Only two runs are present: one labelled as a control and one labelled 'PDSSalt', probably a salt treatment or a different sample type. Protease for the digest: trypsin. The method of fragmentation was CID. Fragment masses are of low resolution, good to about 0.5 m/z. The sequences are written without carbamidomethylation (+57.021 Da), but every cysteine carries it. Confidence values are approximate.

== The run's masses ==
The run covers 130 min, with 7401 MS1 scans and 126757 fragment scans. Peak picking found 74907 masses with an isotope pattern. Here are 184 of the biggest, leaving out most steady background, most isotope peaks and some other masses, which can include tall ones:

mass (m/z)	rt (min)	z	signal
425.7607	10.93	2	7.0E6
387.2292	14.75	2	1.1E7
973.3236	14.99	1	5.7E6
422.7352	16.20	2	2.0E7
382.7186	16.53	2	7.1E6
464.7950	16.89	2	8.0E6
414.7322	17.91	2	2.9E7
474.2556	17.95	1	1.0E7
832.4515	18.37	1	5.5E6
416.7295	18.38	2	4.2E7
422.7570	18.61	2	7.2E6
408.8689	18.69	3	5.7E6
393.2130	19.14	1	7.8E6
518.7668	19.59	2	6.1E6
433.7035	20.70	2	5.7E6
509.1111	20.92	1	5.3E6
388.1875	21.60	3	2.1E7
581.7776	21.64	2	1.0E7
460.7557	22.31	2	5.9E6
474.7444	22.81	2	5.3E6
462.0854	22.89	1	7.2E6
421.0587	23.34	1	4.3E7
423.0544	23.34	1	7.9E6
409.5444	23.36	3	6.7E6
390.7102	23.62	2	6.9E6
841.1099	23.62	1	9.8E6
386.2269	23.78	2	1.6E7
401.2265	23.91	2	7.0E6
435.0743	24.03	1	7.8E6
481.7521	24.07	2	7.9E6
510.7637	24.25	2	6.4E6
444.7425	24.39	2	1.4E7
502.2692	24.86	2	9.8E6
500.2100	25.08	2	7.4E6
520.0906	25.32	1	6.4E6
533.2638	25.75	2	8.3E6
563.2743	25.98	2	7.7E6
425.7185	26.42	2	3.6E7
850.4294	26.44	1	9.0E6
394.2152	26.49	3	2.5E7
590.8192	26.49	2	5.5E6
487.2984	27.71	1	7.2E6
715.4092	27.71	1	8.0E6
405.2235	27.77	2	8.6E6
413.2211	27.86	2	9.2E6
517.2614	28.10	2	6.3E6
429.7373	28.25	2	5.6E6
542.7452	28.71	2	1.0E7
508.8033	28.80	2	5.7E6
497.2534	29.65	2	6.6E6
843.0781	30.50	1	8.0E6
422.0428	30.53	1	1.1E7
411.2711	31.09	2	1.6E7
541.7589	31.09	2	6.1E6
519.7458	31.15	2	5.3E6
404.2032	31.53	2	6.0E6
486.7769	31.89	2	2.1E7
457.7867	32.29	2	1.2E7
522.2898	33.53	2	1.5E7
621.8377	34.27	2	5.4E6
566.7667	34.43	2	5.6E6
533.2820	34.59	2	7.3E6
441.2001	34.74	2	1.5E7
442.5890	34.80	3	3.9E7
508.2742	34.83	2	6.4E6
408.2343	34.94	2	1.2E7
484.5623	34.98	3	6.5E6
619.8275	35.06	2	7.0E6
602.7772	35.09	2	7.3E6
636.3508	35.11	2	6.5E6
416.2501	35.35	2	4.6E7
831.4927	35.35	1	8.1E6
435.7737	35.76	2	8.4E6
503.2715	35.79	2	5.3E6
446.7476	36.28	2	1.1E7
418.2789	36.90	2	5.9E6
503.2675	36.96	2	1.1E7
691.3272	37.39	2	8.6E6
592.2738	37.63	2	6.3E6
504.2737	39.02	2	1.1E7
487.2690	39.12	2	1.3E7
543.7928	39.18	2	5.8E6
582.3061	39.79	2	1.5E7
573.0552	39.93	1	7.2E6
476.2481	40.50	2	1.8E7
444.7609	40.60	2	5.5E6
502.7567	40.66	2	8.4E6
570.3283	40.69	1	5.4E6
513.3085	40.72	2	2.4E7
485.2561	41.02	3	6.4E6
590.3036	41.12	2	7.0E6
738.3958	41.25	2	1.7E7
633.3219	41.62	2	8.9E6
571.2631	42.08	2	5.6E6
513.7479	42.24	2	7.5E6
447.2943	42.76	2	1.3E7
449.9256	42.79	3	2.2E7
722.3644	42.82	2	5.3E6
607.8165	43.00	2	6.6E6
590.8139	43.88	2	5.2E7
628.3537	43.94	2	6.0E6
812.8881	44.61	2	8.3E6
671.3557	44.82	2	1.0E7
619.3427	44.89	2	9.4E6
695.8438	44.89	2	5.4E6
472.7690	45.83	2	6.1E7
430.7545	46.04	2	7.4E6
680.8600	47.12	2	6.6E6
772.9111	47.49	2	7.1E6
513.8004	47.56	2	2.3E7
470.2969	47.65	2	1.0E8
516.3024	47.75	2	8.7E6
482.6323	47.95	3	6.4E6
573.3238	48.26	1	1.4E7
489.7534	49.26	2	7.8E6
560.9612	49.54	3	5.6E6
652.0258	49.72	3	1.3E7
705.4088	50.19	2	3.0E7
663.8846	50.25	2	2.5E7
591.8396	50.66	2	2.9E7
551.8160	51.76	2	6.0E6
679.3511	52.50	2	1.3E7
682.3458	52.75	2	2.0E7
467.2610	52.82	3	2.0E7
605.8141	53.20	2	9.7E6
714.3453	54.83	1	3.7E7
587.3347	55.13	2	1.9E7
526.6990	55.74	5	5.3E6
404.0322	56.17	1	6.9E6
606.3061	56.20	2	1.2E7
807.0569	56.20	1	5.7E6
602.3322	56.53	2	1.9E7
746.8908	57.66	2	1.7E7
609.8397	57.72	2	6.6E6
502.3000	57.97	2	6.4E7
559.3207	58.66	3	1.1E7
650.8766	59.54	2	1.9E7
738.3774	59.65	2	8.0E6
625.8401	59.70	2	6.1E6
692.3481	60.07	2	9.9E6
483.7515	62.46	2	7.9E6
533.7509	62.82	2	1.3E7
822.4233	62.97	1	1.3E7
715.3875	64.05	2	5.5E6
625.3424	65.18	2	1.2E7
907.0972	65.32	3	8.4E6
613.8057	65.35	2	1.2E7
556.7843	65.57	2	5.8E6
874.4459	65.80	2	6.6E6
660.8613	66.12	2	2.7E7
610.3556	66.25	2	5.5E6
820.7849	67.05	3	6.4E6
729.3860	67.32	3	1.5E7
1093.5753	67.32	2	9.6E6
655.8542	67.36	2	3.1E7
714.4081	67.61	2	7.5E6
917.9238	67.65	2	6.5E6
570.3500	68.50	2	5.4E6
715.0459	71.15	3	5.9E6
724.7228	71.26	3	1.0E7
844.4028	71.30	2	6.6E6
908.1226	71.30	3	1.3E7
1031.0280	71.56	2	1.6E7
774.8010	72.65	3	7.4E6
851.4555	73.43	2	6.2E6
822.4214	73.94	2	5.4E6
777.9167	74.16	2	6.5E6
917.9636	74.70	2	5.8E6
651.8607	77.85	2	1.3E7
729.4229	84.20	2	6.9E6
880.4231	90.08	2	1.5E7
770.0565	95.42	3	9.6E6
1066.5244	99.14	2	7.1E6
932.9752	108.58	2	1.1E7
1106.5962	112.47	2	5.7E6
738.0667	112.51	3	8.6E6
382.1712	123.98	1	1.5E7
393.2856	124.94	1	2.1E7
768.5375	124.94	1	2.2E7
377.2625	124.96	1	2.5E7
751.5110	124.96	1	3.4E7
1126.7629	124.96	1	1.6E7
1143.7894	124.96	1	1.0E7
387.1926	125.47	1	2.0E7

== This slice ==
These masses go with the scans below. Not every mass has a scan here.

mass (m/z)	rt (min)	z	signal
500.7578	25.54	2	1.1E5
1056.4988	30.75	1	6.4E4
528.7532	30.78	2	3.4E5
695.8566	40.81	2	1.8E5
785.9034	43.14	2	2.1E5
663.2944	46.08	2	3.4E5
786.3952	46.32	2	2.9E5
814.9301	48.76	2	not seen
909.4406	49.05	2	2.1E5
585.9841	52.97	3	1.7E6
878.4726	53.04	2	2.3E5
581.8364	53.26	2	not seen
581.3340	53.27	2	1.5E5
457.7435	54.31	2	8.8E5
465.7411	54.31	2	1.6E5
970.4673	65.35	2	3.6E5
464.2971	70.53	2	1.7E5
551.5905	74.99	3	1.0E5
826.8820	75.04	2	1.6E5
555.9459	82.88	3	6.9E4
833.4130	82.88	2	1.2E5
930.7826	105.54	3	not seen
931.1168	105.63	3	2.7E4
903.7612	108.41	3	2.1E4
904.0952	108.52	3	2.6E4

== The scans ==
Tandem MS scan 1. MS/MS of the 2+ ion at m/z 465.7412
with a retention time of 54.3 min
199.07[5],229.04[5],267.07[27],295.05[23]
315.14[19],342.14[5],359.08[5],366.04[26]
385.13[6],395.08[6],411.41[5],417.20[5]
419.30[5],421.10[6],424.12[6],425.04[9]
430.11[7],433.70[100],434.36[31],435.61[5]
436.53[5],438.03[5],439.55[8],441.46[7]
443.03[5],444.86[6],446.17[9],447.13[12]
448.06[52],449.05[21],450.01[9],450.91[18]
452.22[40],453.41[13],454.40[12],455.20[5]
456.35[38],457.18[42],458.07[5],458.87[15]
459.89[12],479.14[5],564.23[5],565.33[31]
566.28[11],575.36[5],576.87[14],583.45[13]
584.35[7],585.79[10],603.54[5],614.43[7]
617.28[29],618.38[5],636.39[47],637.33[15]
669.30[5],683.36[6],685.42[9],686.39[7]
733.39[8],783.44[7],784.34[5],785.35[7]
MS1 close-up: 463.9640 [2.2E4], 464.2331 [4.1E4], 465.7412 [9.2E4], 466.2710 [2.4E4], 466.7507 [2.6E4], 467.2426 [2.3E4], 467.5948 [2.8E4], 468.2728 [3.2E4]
Matches:
* M[Oxidation]FAIGFTK: high
Annotation: 636.39 y6+; 457.18 prec-H2O++; 452.22 y4+; 565.33 y5+; 267.07 a2+; 366.04 b3+; 295.05 b2+; 637.33 y6+ iso1; 453.41 y4+ iso1; 566.28 y5+ iso1; 783.44 y7+; 683.36 b6+; 479.14 b4+

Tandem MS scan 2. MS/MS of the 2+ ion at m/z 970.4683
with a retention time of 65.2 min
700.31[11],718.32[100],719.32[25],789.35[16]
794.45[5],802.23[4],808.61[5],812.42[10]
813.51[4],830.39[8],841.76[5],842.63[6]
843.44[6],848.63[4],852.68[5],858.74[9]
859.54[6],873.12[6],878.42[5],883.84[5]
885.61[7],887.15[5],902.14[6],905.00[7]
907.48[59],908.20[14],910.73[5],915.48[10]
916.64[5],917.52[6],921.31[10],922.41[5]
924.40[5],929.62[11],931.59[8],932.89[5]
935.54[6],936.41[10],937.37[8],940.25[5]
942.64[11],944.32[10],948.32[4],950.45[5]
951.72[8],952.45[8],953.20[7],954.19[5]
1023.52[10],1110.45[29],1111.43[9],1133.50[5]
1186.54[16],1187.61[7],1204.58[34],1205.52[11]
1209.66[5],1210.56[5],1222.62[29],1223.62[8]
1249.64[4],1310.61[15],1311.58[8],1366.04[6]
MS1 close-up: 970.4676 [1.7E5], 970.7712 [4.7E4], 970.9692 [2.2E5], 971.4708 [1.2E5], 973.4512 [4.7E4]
Matches:
* VSAGDSITVSSFAPPDDFK: high
Annotation: 718.32 y6+; 1204.58 b13-H2O+; 1222.62 b13+; 1110.45 y10+; 719.32 y6+ iso1; 789.35 y7+; 1310.61 y12+; 1205.52 b13-H2O+ iso1; 700.31 y6-H2O+; 936.41 y8+; 812.42 b9-H2O+; 1023.52 y9+; 1111.43 y10+ iso1; 830.39 b9+; 937.37 y8+ iso1; 1223.62 b13+ iso1; 1311.58 y12+ iso1; 917.52 b10+; 1133.50 b12-H2O+

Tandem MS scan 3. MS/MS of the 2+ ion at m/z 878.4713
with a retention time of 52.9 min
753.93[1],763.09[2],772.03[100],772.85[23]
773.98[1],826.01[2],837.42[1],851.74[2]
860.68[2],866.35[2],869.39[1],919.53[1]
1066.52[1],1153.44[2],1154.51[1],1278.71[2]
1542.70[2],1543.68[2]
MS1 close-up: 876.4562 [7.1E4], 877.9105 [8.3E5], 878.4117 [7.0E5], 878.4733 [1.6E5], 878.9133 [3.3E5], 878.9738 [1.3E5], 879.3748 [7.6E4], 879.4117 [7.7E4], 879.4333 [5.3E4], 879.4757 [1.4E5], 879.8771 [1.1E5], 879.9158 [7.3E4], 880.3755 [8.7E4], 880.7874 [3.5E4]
Matches:
* IHNIGATLVGVDTFGNK: low
Annotation: -

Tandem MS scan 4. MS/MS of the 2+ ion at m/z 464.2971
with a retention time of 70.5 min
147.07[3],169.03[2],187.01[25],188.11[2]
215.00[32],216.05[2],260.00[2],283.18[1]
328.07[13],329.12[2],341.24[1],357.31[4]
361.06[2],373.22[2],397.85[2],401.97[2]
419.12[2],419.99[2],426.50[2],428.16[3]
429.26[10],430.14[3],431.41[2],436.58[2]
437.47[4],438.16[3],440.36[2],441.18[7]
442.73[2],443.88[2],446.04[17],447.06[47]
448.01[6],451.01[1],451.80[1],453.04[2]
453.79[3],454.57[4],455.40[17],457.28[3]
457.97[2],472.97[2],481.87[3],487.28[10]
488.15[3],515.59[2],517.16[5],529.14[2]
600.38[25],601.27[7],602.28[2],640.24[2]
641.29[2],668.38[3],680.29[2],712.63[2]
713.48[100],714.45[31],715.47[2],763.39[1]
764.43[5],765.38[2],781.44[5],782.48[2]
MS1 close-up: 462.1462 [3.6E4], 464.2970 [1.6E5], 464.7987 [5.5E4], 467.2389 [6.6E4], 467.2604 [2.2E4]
Matches:
* DVLLNLLK: high
Annotation: 713.48 y6+; 215.00 b2+; 714.45 y6+ iso1; 187.01 a2+; 600.38 y5+; 455.40 prec-H2O++; 328.07 b3+; 487.28 y4+; 601.27 y5+ iso1; 441.18 b4+; 781.44 b7+; 764.43 b7-NH3+; 357.31 y6++; 668.38 b6+; 488.15 y4+ iso1; 147.07 y1+; 782.48 b7+ iso1; 765.38 b7-NH3+ iso1

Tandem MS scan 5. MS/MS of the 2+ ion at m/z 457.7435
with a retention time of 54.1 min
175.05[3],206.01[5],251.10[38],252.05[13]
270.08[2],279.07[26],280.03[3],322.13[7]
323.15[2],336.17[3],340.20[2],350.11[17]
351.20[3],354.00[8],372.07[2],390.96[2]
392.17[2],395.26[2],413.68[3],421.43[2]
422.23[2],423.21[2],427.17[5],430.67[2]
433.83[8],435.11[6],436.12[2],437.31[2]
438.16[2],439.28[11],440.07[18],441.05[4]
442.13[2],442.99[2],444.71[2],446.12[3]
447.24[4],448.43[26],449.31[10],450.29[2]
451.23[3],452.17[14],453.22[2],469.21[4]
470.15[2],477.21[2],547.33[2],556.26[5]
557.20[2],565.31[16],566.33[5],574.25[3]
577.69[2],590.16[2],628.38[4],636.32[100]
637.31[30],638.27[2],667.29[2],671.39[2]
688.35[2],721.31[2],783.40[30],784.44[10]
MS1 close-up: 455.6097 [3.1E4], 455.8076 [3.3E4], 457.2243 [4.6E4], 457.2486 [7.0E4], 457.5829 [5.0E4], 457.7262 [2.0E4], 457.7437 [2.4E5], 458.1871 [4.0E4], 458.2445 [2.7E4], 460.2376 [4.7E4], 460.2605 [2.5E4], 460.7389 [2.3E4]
Against scan 1, this peptide measures about 16.00 Da lighter. The peaks in common include that scan's y4+, y5+, y6+ and y7+. Shifted by that mass: scan 1's b2+ to 279.07, b3+ to 350.11, b6+ to 667.29.
Matches:
* MFAIGFTK: high
Annotation: 636.32 y6+; 251.10 a2+; 783.40 y7+; 637.31 y6+ iso1; 279.07 b2+; 350.11 b3+; 565.31 y5+; 452.17 y4+; 784.44 y7+ iso1; 322.13 a3+; 566.33 y5+ iso1; 351.20 b3+ iso1; 395.26 y3+; 667.29 b6+; 453.22 y4+ iso1

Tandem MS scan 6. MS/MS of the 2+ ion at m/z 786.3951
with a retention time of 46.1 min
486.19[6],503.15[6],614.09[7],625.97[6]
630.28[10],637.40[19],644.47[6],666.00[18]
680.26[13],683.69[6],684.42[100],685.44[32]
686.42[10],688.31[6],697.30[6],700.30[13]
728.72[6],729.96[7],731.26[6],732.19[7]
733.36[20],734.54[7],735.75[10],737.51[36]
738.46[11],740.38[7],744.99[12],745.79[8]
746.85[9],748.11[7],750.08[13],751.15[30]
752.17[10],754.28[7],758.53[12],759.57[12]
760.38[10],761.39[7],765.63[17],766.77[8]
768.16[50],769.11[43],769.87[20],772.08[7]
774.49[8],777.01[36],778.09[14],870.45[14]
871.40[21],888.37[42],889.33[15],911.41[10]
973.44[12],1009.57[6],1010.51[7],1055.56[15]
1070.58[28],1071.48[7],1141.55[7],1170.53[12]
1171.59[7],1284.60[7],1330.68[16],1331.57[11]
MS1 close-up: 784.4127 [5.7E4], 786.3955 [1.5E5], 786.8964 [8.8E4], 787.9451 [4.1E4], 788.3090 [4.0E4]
Matches:
* LQCN[Deamidated]GSQVPEAVLR: medium
Annotation: 684.42 y6+; 888.37 b8+; 777.01 prec-H2O++; 685.44 y6+ iso1; 871.40 b8-NH3+; 666.00 y12++; 1330.68 y12+; 1055.56 y10+; 889.33 b8+ iso1; 870.45 b8-H2O+; 1170.53 y11+; 1331.57 y12+ iso1; 911.41 y8+; 729.96 y13++; 1284.60 b12+; 1171.59 y11+ iso1

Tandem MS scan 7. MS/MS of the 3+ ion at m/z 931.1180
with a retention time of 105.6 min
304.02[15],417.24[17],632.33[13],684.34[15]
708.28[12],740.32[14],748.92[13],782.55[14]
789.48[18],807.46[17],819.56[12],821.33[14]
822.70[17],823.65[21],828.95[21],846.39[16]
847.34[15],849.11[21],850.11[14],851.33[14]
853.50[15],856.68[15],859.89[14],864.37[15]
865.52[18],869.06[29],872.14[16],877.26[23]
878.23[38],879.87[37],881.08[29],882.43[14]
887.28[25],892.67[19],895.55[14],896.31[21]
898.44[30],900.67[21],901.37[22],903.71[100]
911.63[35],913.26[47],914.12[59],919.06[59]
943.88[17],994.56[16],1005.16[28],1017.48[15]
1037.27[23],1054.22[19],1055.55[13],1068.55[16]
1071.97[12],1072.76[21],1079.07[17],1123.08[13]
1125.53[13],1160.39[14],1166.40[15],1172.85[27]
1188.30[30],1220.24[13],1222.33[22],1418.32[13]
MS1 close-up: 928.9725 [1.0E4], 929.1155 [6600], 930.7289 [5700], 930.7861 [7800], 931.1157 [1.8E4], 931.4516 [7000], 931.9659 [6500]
Matches: none found

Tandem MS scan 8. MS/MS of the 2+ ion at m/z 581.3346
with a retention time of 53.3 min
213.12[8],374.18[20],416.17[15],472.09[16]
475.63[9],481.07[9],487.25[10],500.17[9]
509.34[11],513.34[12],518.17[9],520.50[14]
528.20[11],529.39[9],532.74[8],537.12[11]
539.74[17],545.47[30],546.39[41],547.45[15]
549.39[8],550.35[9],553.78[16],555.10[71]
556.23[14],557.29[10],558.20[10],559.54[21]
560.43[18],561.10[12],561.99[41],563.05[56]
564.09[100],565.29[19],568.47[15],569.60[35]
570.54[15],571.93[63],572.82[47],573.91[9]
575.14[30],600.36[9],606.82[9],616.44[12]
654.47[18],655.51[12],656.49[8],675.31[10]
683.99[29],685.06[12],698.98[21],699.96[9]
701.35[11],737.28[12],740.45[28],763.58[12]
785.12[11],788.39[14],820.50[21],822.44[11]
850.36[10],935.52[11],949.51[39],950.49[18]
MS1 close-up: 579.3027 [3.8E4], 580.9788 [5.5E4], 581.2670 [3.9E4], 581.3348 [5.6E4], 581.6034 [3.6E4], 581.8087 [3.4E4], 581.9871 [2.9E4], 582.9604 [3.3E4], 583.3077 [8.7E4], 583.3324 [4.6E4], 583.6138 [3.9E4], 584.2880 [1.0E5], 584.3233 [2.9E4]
Matches:
* LVEGYLLGAAR: high
Annotation: 571.93 prec-H2O++; 949.51 y9+; 820.50 y8+; 374.18 y4+; 950.49 y9+ iso1; 788.39 b7+; 763.58 y7+; 675.31 b6+; 487.25 y5+; 600.36 y6+; 213.12 b2+

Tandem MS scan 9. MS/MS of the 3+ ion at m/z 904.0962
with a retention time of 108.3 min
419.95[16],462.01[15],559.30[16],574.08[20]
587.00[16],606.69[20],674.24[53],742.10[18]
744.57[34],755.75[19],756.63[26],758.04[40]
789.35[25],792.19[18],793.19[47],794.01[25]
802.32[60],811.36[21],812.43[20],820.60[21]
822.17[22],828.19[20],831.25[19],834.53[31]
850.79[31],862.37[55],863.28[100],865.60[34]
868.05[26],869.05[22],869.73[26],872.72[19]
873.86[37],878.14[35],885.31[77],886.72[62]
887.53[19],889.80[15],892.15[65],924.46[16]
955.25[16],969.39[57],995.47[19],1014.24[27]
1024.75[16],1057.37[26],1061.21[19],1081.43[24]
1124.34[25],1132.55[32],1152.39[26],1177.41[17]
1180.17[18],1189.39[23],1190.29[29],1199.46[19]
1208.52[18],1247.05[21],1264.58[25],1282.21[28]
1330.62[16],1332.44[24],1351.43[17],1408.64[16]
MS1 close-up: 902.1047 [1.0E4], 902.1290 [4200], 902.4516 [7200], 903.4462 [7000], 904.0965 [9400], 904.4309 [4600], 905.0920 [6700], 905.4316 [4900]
Matches:
* EDGSGSELASVTMSIMQALQNNLDAK with an M+1 precursor: medium
Annotation: 802.32 y7+; 862.37 b17++; 674.24 y6+; 1132.55 y21++ or b22++; 789.35 y14++ or b16-H2O++; 1264.58 b13+; 1189.39 b23++; 1247.05 b24++; 1180.17 b23-H2O++; 1351.43 b14+; 1024.75 y19++

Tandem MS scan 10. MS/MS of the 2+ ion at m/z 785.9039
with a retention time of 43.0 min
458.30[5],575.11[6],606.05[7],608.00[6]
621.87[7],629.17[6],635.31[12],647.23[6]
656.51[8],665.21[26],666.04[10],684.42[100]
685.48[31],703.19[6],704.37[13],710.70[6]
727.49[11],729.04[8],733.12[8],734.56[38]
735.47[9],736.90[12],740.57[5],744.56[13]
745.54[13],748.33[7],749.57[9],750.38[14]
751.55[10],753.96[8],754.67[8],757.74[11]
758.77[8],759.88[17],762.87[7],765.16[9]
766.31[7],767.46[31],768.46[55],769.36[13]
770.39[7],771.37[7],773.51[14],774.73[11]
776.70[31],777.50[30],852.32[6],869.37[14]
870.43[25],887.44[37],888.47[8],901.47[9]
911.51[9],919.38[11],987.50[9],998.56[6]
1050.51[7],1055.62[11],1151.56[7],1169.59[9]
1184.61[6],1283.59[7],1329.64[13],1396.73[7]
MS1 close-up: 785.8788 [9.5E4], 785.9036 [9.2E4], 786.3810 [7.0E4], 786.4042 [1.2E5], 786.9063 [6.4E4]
Matches:
* LQCNGSQVPEAVLR: high
Annotation: 684.42 y6+; 887.44 b8+; 685.48 y6+ iso1; 776.70 prec-H2O++; 870.43 b8-NH3+; 869.37 b8-H2O+; 1329.64 y12+; 1055.62 y10+; 911.51 y8+; 1169.59 y11+; 888.47 b8+ iso1; 1151.56 y11-H2O+; 1283.59 b12+; 1396.73 b13+; 998.56 y9+; 1184.61 b11+; 458.30 y4+

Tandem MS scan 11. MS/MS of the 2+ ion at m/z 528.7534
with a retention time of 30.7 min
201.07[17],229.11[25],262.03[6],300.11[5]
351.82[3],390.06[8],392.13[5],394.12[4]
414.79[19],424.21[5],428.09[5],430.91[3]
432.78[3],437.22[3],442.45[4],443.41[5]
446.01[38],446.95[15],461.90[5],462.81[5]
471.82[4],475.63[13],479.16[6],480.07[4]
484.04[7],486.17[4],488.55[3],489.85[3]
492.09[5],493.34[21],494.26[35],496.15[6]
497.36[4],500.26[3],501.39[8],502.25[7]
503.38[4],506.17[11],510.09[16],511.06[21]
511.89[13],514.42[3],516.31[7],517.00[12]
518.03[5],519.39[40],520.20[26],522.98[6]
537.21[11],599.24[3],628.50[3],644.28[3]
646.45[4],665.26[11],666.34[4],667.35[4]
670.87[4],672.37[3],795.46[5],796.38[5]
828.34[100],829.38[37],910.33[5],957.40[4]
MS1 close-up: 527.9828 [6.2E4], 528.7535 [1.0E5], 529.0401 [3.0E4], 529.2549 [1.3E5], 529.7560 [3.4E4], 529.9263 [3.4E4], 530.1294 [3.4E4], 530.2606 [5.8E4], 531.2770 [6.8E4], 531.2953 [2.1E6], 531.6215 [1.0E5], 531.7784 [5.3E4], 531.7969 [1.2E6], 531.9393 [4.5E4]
Matches:
* VEYQFQDK: fairly high
Annotation: 828.34 y6+; 519.39 prec-H2O++; 829.38 y6+ iso1; 229.11 b2+; 414.79 y6++; 201.07 a2+; 537.21 y4+; 665.26 y5+; 390.06 y3+; 262.03 y2+; 479.16 y7++; 795.46 b6+; 392.13 b3+; 910.33 b7+; 957.40 y7+; 666.34 y5+ iso1

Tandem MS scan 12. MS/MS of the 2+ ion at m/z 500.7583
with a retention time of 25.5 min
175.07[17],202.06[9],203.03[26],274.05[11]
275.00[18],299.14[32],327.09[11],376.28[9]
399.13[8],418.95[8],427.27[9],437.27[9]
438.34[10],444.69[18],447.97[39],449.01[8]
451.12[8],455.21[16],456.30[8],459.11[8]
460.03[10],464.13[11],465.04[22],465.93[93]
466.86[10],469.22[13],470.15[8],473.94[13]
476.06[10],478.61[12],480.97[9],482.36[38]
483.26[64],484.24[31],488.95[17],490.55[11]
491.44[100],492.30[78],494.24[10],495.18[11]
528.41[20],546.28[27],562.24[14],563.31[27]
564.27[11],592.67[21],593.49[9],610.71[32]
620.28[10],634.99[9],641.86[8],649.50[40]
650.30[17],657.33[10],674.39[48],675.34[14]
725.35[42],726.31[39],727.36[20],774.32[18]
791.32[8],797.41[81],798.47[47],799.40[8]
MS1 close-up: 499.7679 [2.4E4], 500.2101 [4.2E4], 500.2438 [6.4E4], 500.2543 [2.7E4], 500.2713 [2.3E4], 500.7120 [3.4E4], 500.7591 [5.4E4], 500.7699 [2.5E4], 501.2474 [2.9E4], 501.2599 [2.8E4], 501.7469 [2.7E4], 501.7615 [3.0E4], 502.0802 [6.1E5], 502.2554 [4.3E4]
Matches:
* YYQGLTQK: fairly high
Annotation: 491.44 prec-H2O++; 674.39 y6+; 299.14 a2+; 546.28 y5+; 275.00 y2+; 455.21 b3+; 675.34 y6+ iso1; 495.18 b4-NH3+; 327.09 b2+; 494.24 b4-H2O+; 657.33 y6-NH3+; 437.27 b3-H2O+; 376.28 y3+; 427.27 a3+

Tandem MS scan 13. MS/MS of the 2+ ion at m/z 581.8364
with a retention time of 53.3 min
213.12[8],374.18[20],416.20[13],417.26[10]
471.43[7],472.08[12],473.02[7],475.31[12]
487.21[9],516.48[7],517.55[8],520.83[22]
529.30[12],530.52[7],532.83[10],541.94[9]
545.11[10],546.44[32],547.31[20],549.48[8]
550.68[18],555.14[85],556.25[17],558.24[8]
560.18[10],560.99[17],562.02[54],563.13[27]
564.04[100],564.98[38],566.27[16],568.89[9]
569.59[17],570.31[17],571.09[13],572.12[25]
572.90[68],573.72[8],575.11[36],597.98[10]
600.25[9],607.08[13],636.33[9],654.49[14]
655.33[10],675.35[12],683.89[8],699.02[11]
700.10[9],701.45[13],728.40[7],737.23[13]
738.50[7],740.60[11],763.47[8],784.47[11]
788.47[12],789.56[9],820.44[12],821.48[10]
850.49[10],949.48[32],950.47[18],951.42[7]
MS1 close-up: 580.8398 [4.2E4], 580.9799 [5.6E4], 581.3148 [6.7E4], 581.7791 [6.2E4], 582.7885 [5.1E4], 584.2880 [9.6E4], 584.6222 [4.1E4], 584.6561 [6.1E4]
Matches:
* LVEGYLLGAAR with an M+1 precursor: high
Annotation: 562.02 b5+; 949.48 y9+; 374.18 y4+; 950.47 y9+ iso1; 475.31 y9++; 675.35 b6+; 820.44 y8+; 788.47 b7+; 487.21 y5+; 600.25 y6+; 763.47 y7+; 213.12 b2+

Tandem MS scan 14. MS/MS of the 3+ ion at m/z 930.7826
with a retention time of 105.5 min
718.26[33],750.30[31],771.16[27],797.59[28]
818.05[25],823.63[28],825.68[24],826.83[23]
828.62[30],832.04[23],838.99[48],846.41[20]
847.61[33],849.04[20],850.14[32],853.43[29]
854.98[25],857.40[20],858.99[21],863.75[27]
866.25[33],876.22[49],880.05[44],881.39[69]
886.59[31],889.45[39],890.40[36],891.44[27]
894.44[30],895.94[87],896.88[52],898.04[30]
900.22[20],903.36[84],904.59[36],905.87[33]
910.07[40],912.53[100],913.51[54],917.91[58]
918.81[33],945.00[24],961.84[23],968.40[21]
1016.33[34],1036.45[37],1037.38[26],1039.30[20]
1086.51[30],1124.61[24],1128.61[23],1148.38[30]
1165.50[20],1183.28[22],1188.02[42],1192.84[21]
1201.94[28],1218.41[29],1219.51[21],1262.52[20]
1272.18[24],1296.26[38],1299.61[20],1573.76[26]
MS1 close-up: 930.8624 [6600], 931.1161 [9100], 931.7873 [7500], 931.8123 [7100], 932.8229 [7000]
Matches:
* SLFEDYLSVEELFSDGIQSDVIER: fairly high
Annotation: 1188.02 b21++; 1016.33 y9+; 718.26 y6+; 1218.41 y11+; 961.84 y17++; 1219.51 y11+ iso1; 1299.61 b23-H2O++; 846.41 y7+; 1165.50 b10-H2O+

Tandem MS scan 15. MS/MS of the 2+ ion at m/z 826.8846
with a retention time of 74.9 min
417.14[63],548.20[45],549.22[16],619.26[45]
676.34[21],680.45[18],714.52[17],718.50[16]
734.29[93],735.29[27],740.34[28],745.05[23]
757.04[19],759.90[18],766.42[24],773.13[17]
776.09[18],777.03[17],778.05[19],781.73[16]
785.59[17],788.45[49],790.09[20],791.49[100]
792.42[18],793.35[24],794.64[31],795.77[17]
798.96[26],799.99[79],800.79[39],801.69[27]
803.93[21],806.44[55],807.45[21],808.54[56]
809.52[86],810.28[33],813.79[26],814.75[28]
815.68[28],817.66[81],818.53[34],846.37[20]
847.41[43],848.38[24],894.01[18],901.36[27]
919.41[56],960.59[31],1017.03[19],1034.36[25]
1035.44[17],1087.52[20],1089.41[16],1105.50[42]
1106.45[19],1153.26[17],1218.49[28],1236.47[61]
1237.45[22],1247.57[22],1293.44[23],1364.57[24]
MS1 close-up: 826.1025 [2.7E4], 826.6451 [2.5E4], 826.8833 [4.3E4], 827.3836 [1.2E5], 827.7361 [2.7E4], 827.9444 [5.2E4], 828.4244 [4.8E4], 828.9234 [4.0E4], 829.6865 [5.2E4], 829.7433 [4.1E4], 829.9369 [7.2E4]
Matches:
* SFEAEELLDAMGANR: high
Annotation: 734.29 y7+; 817.66 prec-H2O++; 417.14 y4+ or b4-H2O+; 1236.47 b11+; 919.41 b8+; 806.44 b7+; 619.26 y6+; 548.20 y5+; 847.41 y8+; 1105.50 b10+; 960.59 y9+; 1218.49 y11+ or b11-H2O+; 735.29 y7+ iso1; 901.36 b8-H2O+; 1034.36 b9+; 1364.57 b13+; 848.38 y8+ iso1; 1293.44 b12+; 1237.45 b11+ iso1; 807.45 b7+ iso1; 1087.52 b10-H2O+; 1106.45 b10+ iso1; 1035.44 b9+ iso1; 549.22 y5+ iso1; 1089.41 y10+

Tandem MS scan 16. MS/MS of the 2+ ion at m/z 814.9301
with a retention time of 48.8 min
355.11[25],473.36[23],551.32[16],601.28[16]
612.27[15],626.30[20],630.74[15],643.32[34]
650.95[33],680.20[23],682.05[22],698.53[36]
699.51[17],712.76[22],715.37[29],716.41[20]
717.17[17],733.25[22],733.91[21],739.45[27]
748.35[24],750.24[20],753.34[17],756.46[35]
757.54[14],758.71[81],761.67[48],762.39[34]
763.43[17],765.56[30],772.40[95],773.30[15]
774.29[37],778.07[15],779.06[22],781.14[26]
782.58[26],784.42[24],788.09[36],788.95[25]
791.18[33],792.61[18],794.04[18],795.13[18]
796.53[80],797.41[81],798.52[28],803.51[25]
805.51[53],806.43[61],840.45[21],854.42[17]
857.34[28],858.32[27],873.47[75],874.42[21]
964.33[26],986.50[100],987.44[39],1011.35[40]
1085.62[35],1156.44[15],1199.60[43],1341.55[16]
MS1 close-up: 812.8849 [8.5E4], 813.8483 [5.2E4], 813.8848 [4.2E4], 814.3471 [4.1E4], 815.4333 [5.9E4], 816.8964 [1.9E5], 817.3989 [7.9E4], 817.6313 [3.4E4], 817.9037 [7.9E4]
Matches:
* MGQINVLTGNQGQIR: high
Annotation: 986.50 y9+; 772.40 y7+; 873.47 y8+; 1199.60 y11+; 987.44 y9+ iso1; 1085.62 y10+; 756.46 b7+; 643.32 b6+; 715.37 y6+; 857.34 b8+; 739.45 b7-NH3+; 473.36 y4+; 840.45 b8-NH3+; 874.42 y8+ iso1; 626.30 b6-NH3+; 1341.55 b13+; 601.28 y5+; 773.30 y7+ iso1; 1156.44 b11+; 757.54 b7+ iso1

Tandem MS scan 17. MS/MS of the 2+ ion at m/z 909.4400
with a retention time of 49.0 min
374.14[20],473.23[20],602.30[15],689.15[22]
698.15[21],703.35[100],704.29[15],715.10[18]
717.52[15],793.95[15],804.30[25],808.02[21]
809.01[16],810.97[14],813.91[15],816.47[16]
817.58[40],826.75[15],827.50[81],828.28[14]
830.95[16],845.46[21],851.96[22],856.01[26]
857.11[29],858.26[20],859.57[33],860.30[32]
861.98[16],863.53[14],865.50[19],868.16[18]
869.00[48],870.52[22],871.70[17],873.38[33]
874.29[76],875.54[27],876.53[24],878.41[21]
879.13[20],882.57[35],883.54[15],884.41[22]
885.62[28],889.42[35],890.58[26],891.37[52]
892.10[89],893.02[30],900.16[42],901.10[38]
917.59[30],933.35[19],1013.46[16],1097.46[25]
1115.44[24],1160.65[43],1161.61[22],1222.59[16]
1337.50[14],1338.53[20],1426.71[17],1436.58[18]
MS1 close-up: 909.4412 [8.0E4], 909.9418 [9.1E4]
Matches:
* AINDDEGGETITEVNIK: high
Annotation: 703.35 y6+; 874.29 y16++; 1160.65 y11+; 900.16 prec-H2O++; 817.58 y15++; 917.59 y8+; 1097.46 b11-H2O+; 1115.44 b11+; 1161.61 y11+ iso1; 884.41 b9-NH3+; 698.15 b7-NH3+; 374.14 y3+; 473.23 y4+; 715.10 b7+; 1426.71 b14-H2O+; 816.47 y7+; 602.30 y5+; 704.29 y6+ iso1

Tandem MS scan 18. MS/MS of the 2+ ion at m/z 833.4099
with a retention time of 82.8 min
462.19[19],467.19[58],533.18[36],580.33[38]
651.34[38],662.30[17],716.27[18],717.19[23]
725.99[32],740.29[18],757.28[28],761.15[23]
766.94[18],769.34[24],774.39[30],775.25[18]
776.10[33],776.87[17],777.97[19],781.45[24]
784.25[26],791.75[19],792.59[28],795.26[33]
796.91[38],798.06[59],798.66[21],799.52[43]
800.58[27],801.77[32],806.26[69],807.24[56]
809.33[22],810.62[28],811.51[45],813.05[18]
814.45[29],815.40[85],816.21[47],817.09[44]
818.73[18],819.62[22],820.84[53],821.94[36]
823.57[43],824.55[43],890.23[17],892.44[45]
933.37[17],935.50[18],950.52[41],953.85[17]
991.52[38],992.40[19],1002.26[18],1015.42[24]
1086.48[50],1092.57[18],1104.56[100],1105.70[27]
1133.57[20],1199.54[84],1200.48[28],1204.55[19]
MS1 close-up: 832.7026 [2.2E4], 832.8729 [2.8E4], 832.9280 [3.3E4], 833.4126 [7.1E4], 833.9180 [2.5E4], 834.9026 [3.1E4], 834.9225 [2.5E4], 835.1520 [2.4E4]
Matches:
* NFNSVLVDLMAETGR: medium
* DLESEAALWALYER: very low
Annotation (best match): 1104.56 y10+; 892.44 y8+; 824.55 prec-H2O++; 991.52 y9+; 533.18 y5+; 774.39 b7+; 1105.70 y10+ iso1; 1133.57 b10+; 992.40 y9+ iso1; 462.19 y4+; 1204.55 b11+; 775.25 b7+ iso1

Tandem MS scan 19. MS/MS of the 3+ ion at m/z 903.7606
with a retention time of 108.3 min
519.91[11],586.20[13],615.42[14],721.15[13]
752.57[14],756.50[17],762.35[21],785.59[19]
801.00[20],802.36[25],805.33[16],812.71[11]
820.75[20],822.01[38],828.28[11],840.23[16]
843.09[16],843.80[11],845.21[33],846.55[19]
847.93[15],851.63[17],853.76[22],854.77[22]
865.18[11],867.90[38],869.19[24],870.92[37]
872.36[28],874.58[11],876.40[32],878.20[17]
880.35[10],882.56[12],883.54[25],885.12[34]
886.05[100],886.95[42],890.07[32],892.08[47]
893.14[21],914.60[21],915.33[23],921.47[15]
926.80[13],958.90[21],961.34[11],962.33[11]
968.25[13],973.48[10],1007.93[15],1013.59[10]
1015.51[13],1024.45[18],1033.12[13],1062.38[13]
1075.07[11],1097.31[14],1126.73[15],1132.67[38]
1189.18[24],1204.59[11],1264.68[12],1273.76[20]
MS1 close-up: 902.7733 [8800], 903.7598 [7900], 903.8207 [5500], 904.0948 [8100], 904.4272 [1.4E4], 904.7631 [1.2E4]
Matches:
* EDGSGSELASVTMSIMQALQNNLDAK: medium
Annotation: 1132.67 y21++ or b22++; 802.36 y7+; 1189.18 b23++; 915.33 y8+ or b10-H2O+; 1024.45 y19++; 968.25 y18++; 1264.68 b13+; 1204.59 y23++; 828.28 b9-H2O+

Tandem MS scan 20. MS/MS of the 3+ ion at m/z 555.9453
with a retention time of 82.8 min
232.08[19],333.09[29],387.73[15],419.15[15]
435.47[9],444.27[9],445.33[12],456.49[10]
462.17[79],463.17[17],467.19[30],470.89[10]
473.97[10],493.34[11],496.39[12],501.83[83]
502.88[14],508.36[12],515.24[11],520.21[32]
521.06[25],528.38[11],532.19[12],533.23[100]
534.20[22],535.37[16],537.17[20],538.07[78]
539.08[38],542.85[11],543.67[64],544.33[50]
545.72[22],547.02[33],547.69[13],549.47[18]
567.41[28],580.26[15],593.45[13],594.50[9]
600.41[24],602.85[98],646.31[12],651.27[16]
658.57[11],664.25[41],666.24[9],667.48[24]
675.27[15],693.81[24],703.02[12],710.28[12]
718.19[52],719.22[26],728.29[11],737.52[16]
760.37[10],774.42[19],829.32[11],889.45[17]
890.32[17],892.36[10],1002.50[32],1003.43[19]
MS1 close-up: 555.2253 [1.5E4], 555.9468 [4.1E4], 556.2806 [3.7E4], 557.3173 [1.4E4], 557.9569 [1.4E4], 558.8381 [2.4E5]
Matches:
* NFNSVLVDLMAETGR: high
Annotation: 533.23 y5+; 501.83 b9++; 462.17 y4+; 718.19 b13++; 664.25 y6+; 1002.50 b9+; 333.09 y3+; 567.41 b10++; 667.48 b12++; 534.20 y5+ iso1; 232.08 y2+; 774.42 b7+; 1003.43 b9+ iso1; 889.45 b8+; 387.73 b7++; 675.27 b6+; 496.39 y9++; 445.33 b8++; 646.31 y12++ or y6-H2O+; 703.02 y13++; 515.24 y5-H2O+; 760.37 y7-NH3+; 892.36 y8+

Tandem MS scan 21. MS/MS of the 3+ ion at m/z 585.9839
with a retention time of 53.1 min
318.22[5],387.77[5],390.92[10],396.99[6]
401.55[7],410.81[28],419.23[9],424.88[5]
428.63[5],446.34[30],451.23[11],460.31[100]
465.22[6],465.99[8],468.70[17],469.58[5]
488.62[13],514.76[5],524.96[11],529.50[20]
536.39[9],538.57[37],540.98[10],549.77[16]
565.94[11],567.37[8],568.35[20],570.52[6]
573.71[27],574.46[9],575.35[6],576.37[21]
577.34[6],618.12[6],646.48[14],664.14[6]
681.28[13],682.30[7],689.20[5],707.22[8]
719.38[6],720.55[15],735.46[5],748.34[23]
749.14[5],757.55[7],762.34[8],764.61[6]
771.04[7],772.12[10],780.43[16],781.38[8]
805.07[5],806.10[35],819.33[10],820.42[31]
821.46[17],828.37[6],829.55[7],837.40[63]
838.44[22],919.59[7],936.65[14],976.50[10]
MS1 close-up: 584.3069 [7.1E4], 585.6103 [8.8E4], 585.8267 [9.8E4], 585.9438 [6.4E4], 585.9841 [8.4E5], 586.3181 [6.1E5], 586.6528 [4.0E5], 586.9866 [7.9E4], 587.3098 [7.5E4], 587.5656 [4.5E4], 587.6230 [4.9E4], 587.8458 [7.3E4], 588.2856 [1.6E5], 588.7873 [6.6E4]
Matches:
* IHNIGATLVGVDTFGNK: high
Annotation: 460.31 b9++; 837.40 y8+; 538.57 b11++; 820.42 b8+; 748.34 b15++; 838.44 y8+ iso1; 529.50 b11-H2O++; 468.70 y9++; 821.46 b8+ iso1; 780.43 y7+; 646.48 b13++; 488.62 b10++; 681.28 y6+; 451.23 b9-H2O++; 390.92 y7++; 976.50 b10+; 419.23 y8++; 781.38 y7+ iso1; 707.22 b7+; 762.34 y7-H2O+; 919.59 b9+; 682.30 y6+ iso1; 465.22 y4+; 318.22 y3+

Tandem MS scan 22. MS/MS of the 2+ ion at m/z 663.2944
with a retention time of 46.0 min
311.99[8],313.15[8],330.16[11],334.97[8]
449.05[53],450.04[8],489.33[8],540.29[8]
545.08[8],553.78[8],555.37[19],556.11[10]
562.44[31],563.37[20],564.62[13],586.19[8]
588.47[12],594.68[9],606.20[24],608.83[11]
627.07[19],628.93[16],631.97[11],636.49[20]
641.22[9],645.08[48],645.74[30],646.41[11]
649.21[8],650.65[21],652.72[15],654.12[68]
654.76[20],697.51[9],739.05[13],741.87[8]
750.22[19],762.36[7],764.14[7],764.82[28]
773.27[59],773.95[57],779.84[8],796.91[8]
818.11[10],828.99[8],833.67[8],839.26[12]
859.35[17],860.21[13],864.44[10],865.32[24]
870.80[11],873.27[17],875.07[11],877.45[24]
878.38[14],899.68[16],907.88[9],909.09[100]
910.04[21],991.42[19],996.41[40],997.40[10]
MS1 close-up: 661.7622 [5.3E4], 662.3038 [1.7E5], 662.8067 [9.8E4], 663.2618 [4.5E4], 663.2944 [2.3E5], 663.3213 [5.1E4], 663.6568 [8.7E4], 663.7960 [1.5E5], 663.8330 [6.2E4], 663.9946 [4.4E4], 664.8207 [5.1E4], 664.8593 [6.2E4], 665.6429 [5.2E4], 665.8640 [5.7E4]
Matches:
* DTIMDSTLNCR: high
Annotation: 654.12 prec-H2O++; 449.05 y3+; 996.41 y8+; 562.44 y4+; 865.32 y7+; 877.45 b8+; 555.37 y9++; 991.42 b9+; 750.22 y6+; 859.35 b8-H2O+; 878.38 b8+ iso1; 330.16 b3+; 997.40 y8+ iso1; 450.04 y3+ iso1; 334.97 y2+; 311.99 b3-H2O+; 545.08 y4-NH3+; 764.14 b7+

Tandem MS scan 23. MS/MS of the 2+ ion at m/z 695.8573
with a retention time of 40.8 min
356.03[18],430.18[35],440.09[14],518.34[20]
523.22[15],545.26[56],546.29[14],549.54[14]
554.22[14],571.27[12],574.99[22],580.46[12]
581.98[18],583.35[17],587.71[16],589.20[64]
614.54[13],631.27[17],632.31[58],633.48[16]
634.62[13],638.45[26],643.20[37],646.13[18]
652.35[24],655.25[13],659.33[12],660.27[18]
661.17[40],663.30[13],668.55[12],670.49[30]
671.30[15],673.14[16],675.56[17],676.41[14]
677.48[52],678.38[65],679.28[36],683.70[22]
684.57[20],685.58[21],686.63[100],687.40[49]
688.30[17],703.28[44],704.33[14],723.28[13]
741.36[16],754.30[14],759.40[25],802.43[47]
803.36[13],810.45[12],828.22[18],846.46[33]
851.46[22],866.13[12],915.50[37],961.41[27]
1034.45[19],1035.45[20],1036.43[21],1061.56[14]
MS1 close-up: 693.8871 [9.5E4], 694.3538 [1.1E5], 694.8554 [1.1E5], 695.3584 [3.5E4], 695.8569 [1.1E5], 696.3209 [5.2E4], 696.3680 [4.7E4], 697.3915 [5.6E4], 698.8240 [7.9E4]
Matches:
* STSSLLVASDPEGK: high
Annotation: 686.63 prec-H2O++; 589.20 b6+; 632.31 y6+; 545.26 y5+; 802.43 y8+; 703.28 y7+; 915.50 y9+; 430.18 y4+; 846.46 b9+; 961.41 b10+; 759.40 b8+; 652.35 y13++; 633.48 y6+ iso1; 741.36 b8-H2O+; 704.33 y7+ iso1; 546.29 y5+ iso1; 803.36 y8+ iso1; 571.27 b6-H2O+

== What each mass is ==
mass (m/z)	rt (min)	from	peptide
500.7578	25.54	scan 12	YYQGLTQK
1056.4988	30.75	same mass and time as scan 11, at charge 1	VEYQFQDK
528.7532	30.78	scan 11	VEYQFQDK
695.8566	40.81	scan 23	STSSLLVASDPEGK
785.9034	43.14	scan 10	LQCNGSQVPEAVLR
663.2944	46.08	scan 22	DTIMDSTLNCR
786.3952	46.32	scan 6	LQCN[Deamidated]GSQVPEAVLR (uncertain)
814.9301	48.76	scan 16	MGQINVLTGNQGQIR
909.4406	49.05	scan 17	AINDDEGGETITEVNIK
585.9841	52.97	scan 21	IHNIGATLVGVDTFGNK
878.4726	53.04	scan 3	IHNIGATLVGVDTFGNK (uncertain)
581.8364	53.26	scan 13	LVEGYLLGAAR with an M+1 precursor
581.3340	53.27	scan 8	LVEGYLLGAAR
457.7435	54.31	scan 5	MFAIGFTK
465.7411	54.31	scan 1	M[Oxidation]FAIGFTK
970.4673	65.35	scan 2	VSAGDSITVSSFAPPDDFK
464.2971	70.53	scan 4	DVLLNLLK
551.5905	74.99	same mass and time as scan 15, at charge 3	SFEAEELLDAMGANR
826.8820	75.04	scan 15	SFEAEELLDAMGANR
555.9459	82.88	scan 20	NFNSVLVDLMAETGR
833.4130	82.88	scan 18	NFNSVLVDLMAETGR (uncertain)
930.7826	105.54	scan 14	SLFEDYLSVEELFSDGIQSDVIER
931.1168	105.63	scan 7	unlabelled
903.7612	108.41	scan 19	EDGSGSELASVTMSIMQALQNNLDAK (uncertain)
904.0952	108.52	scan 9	EDGSGSELASVTMSIMQALQNNLDAK with an M+1 precursor (uncertain)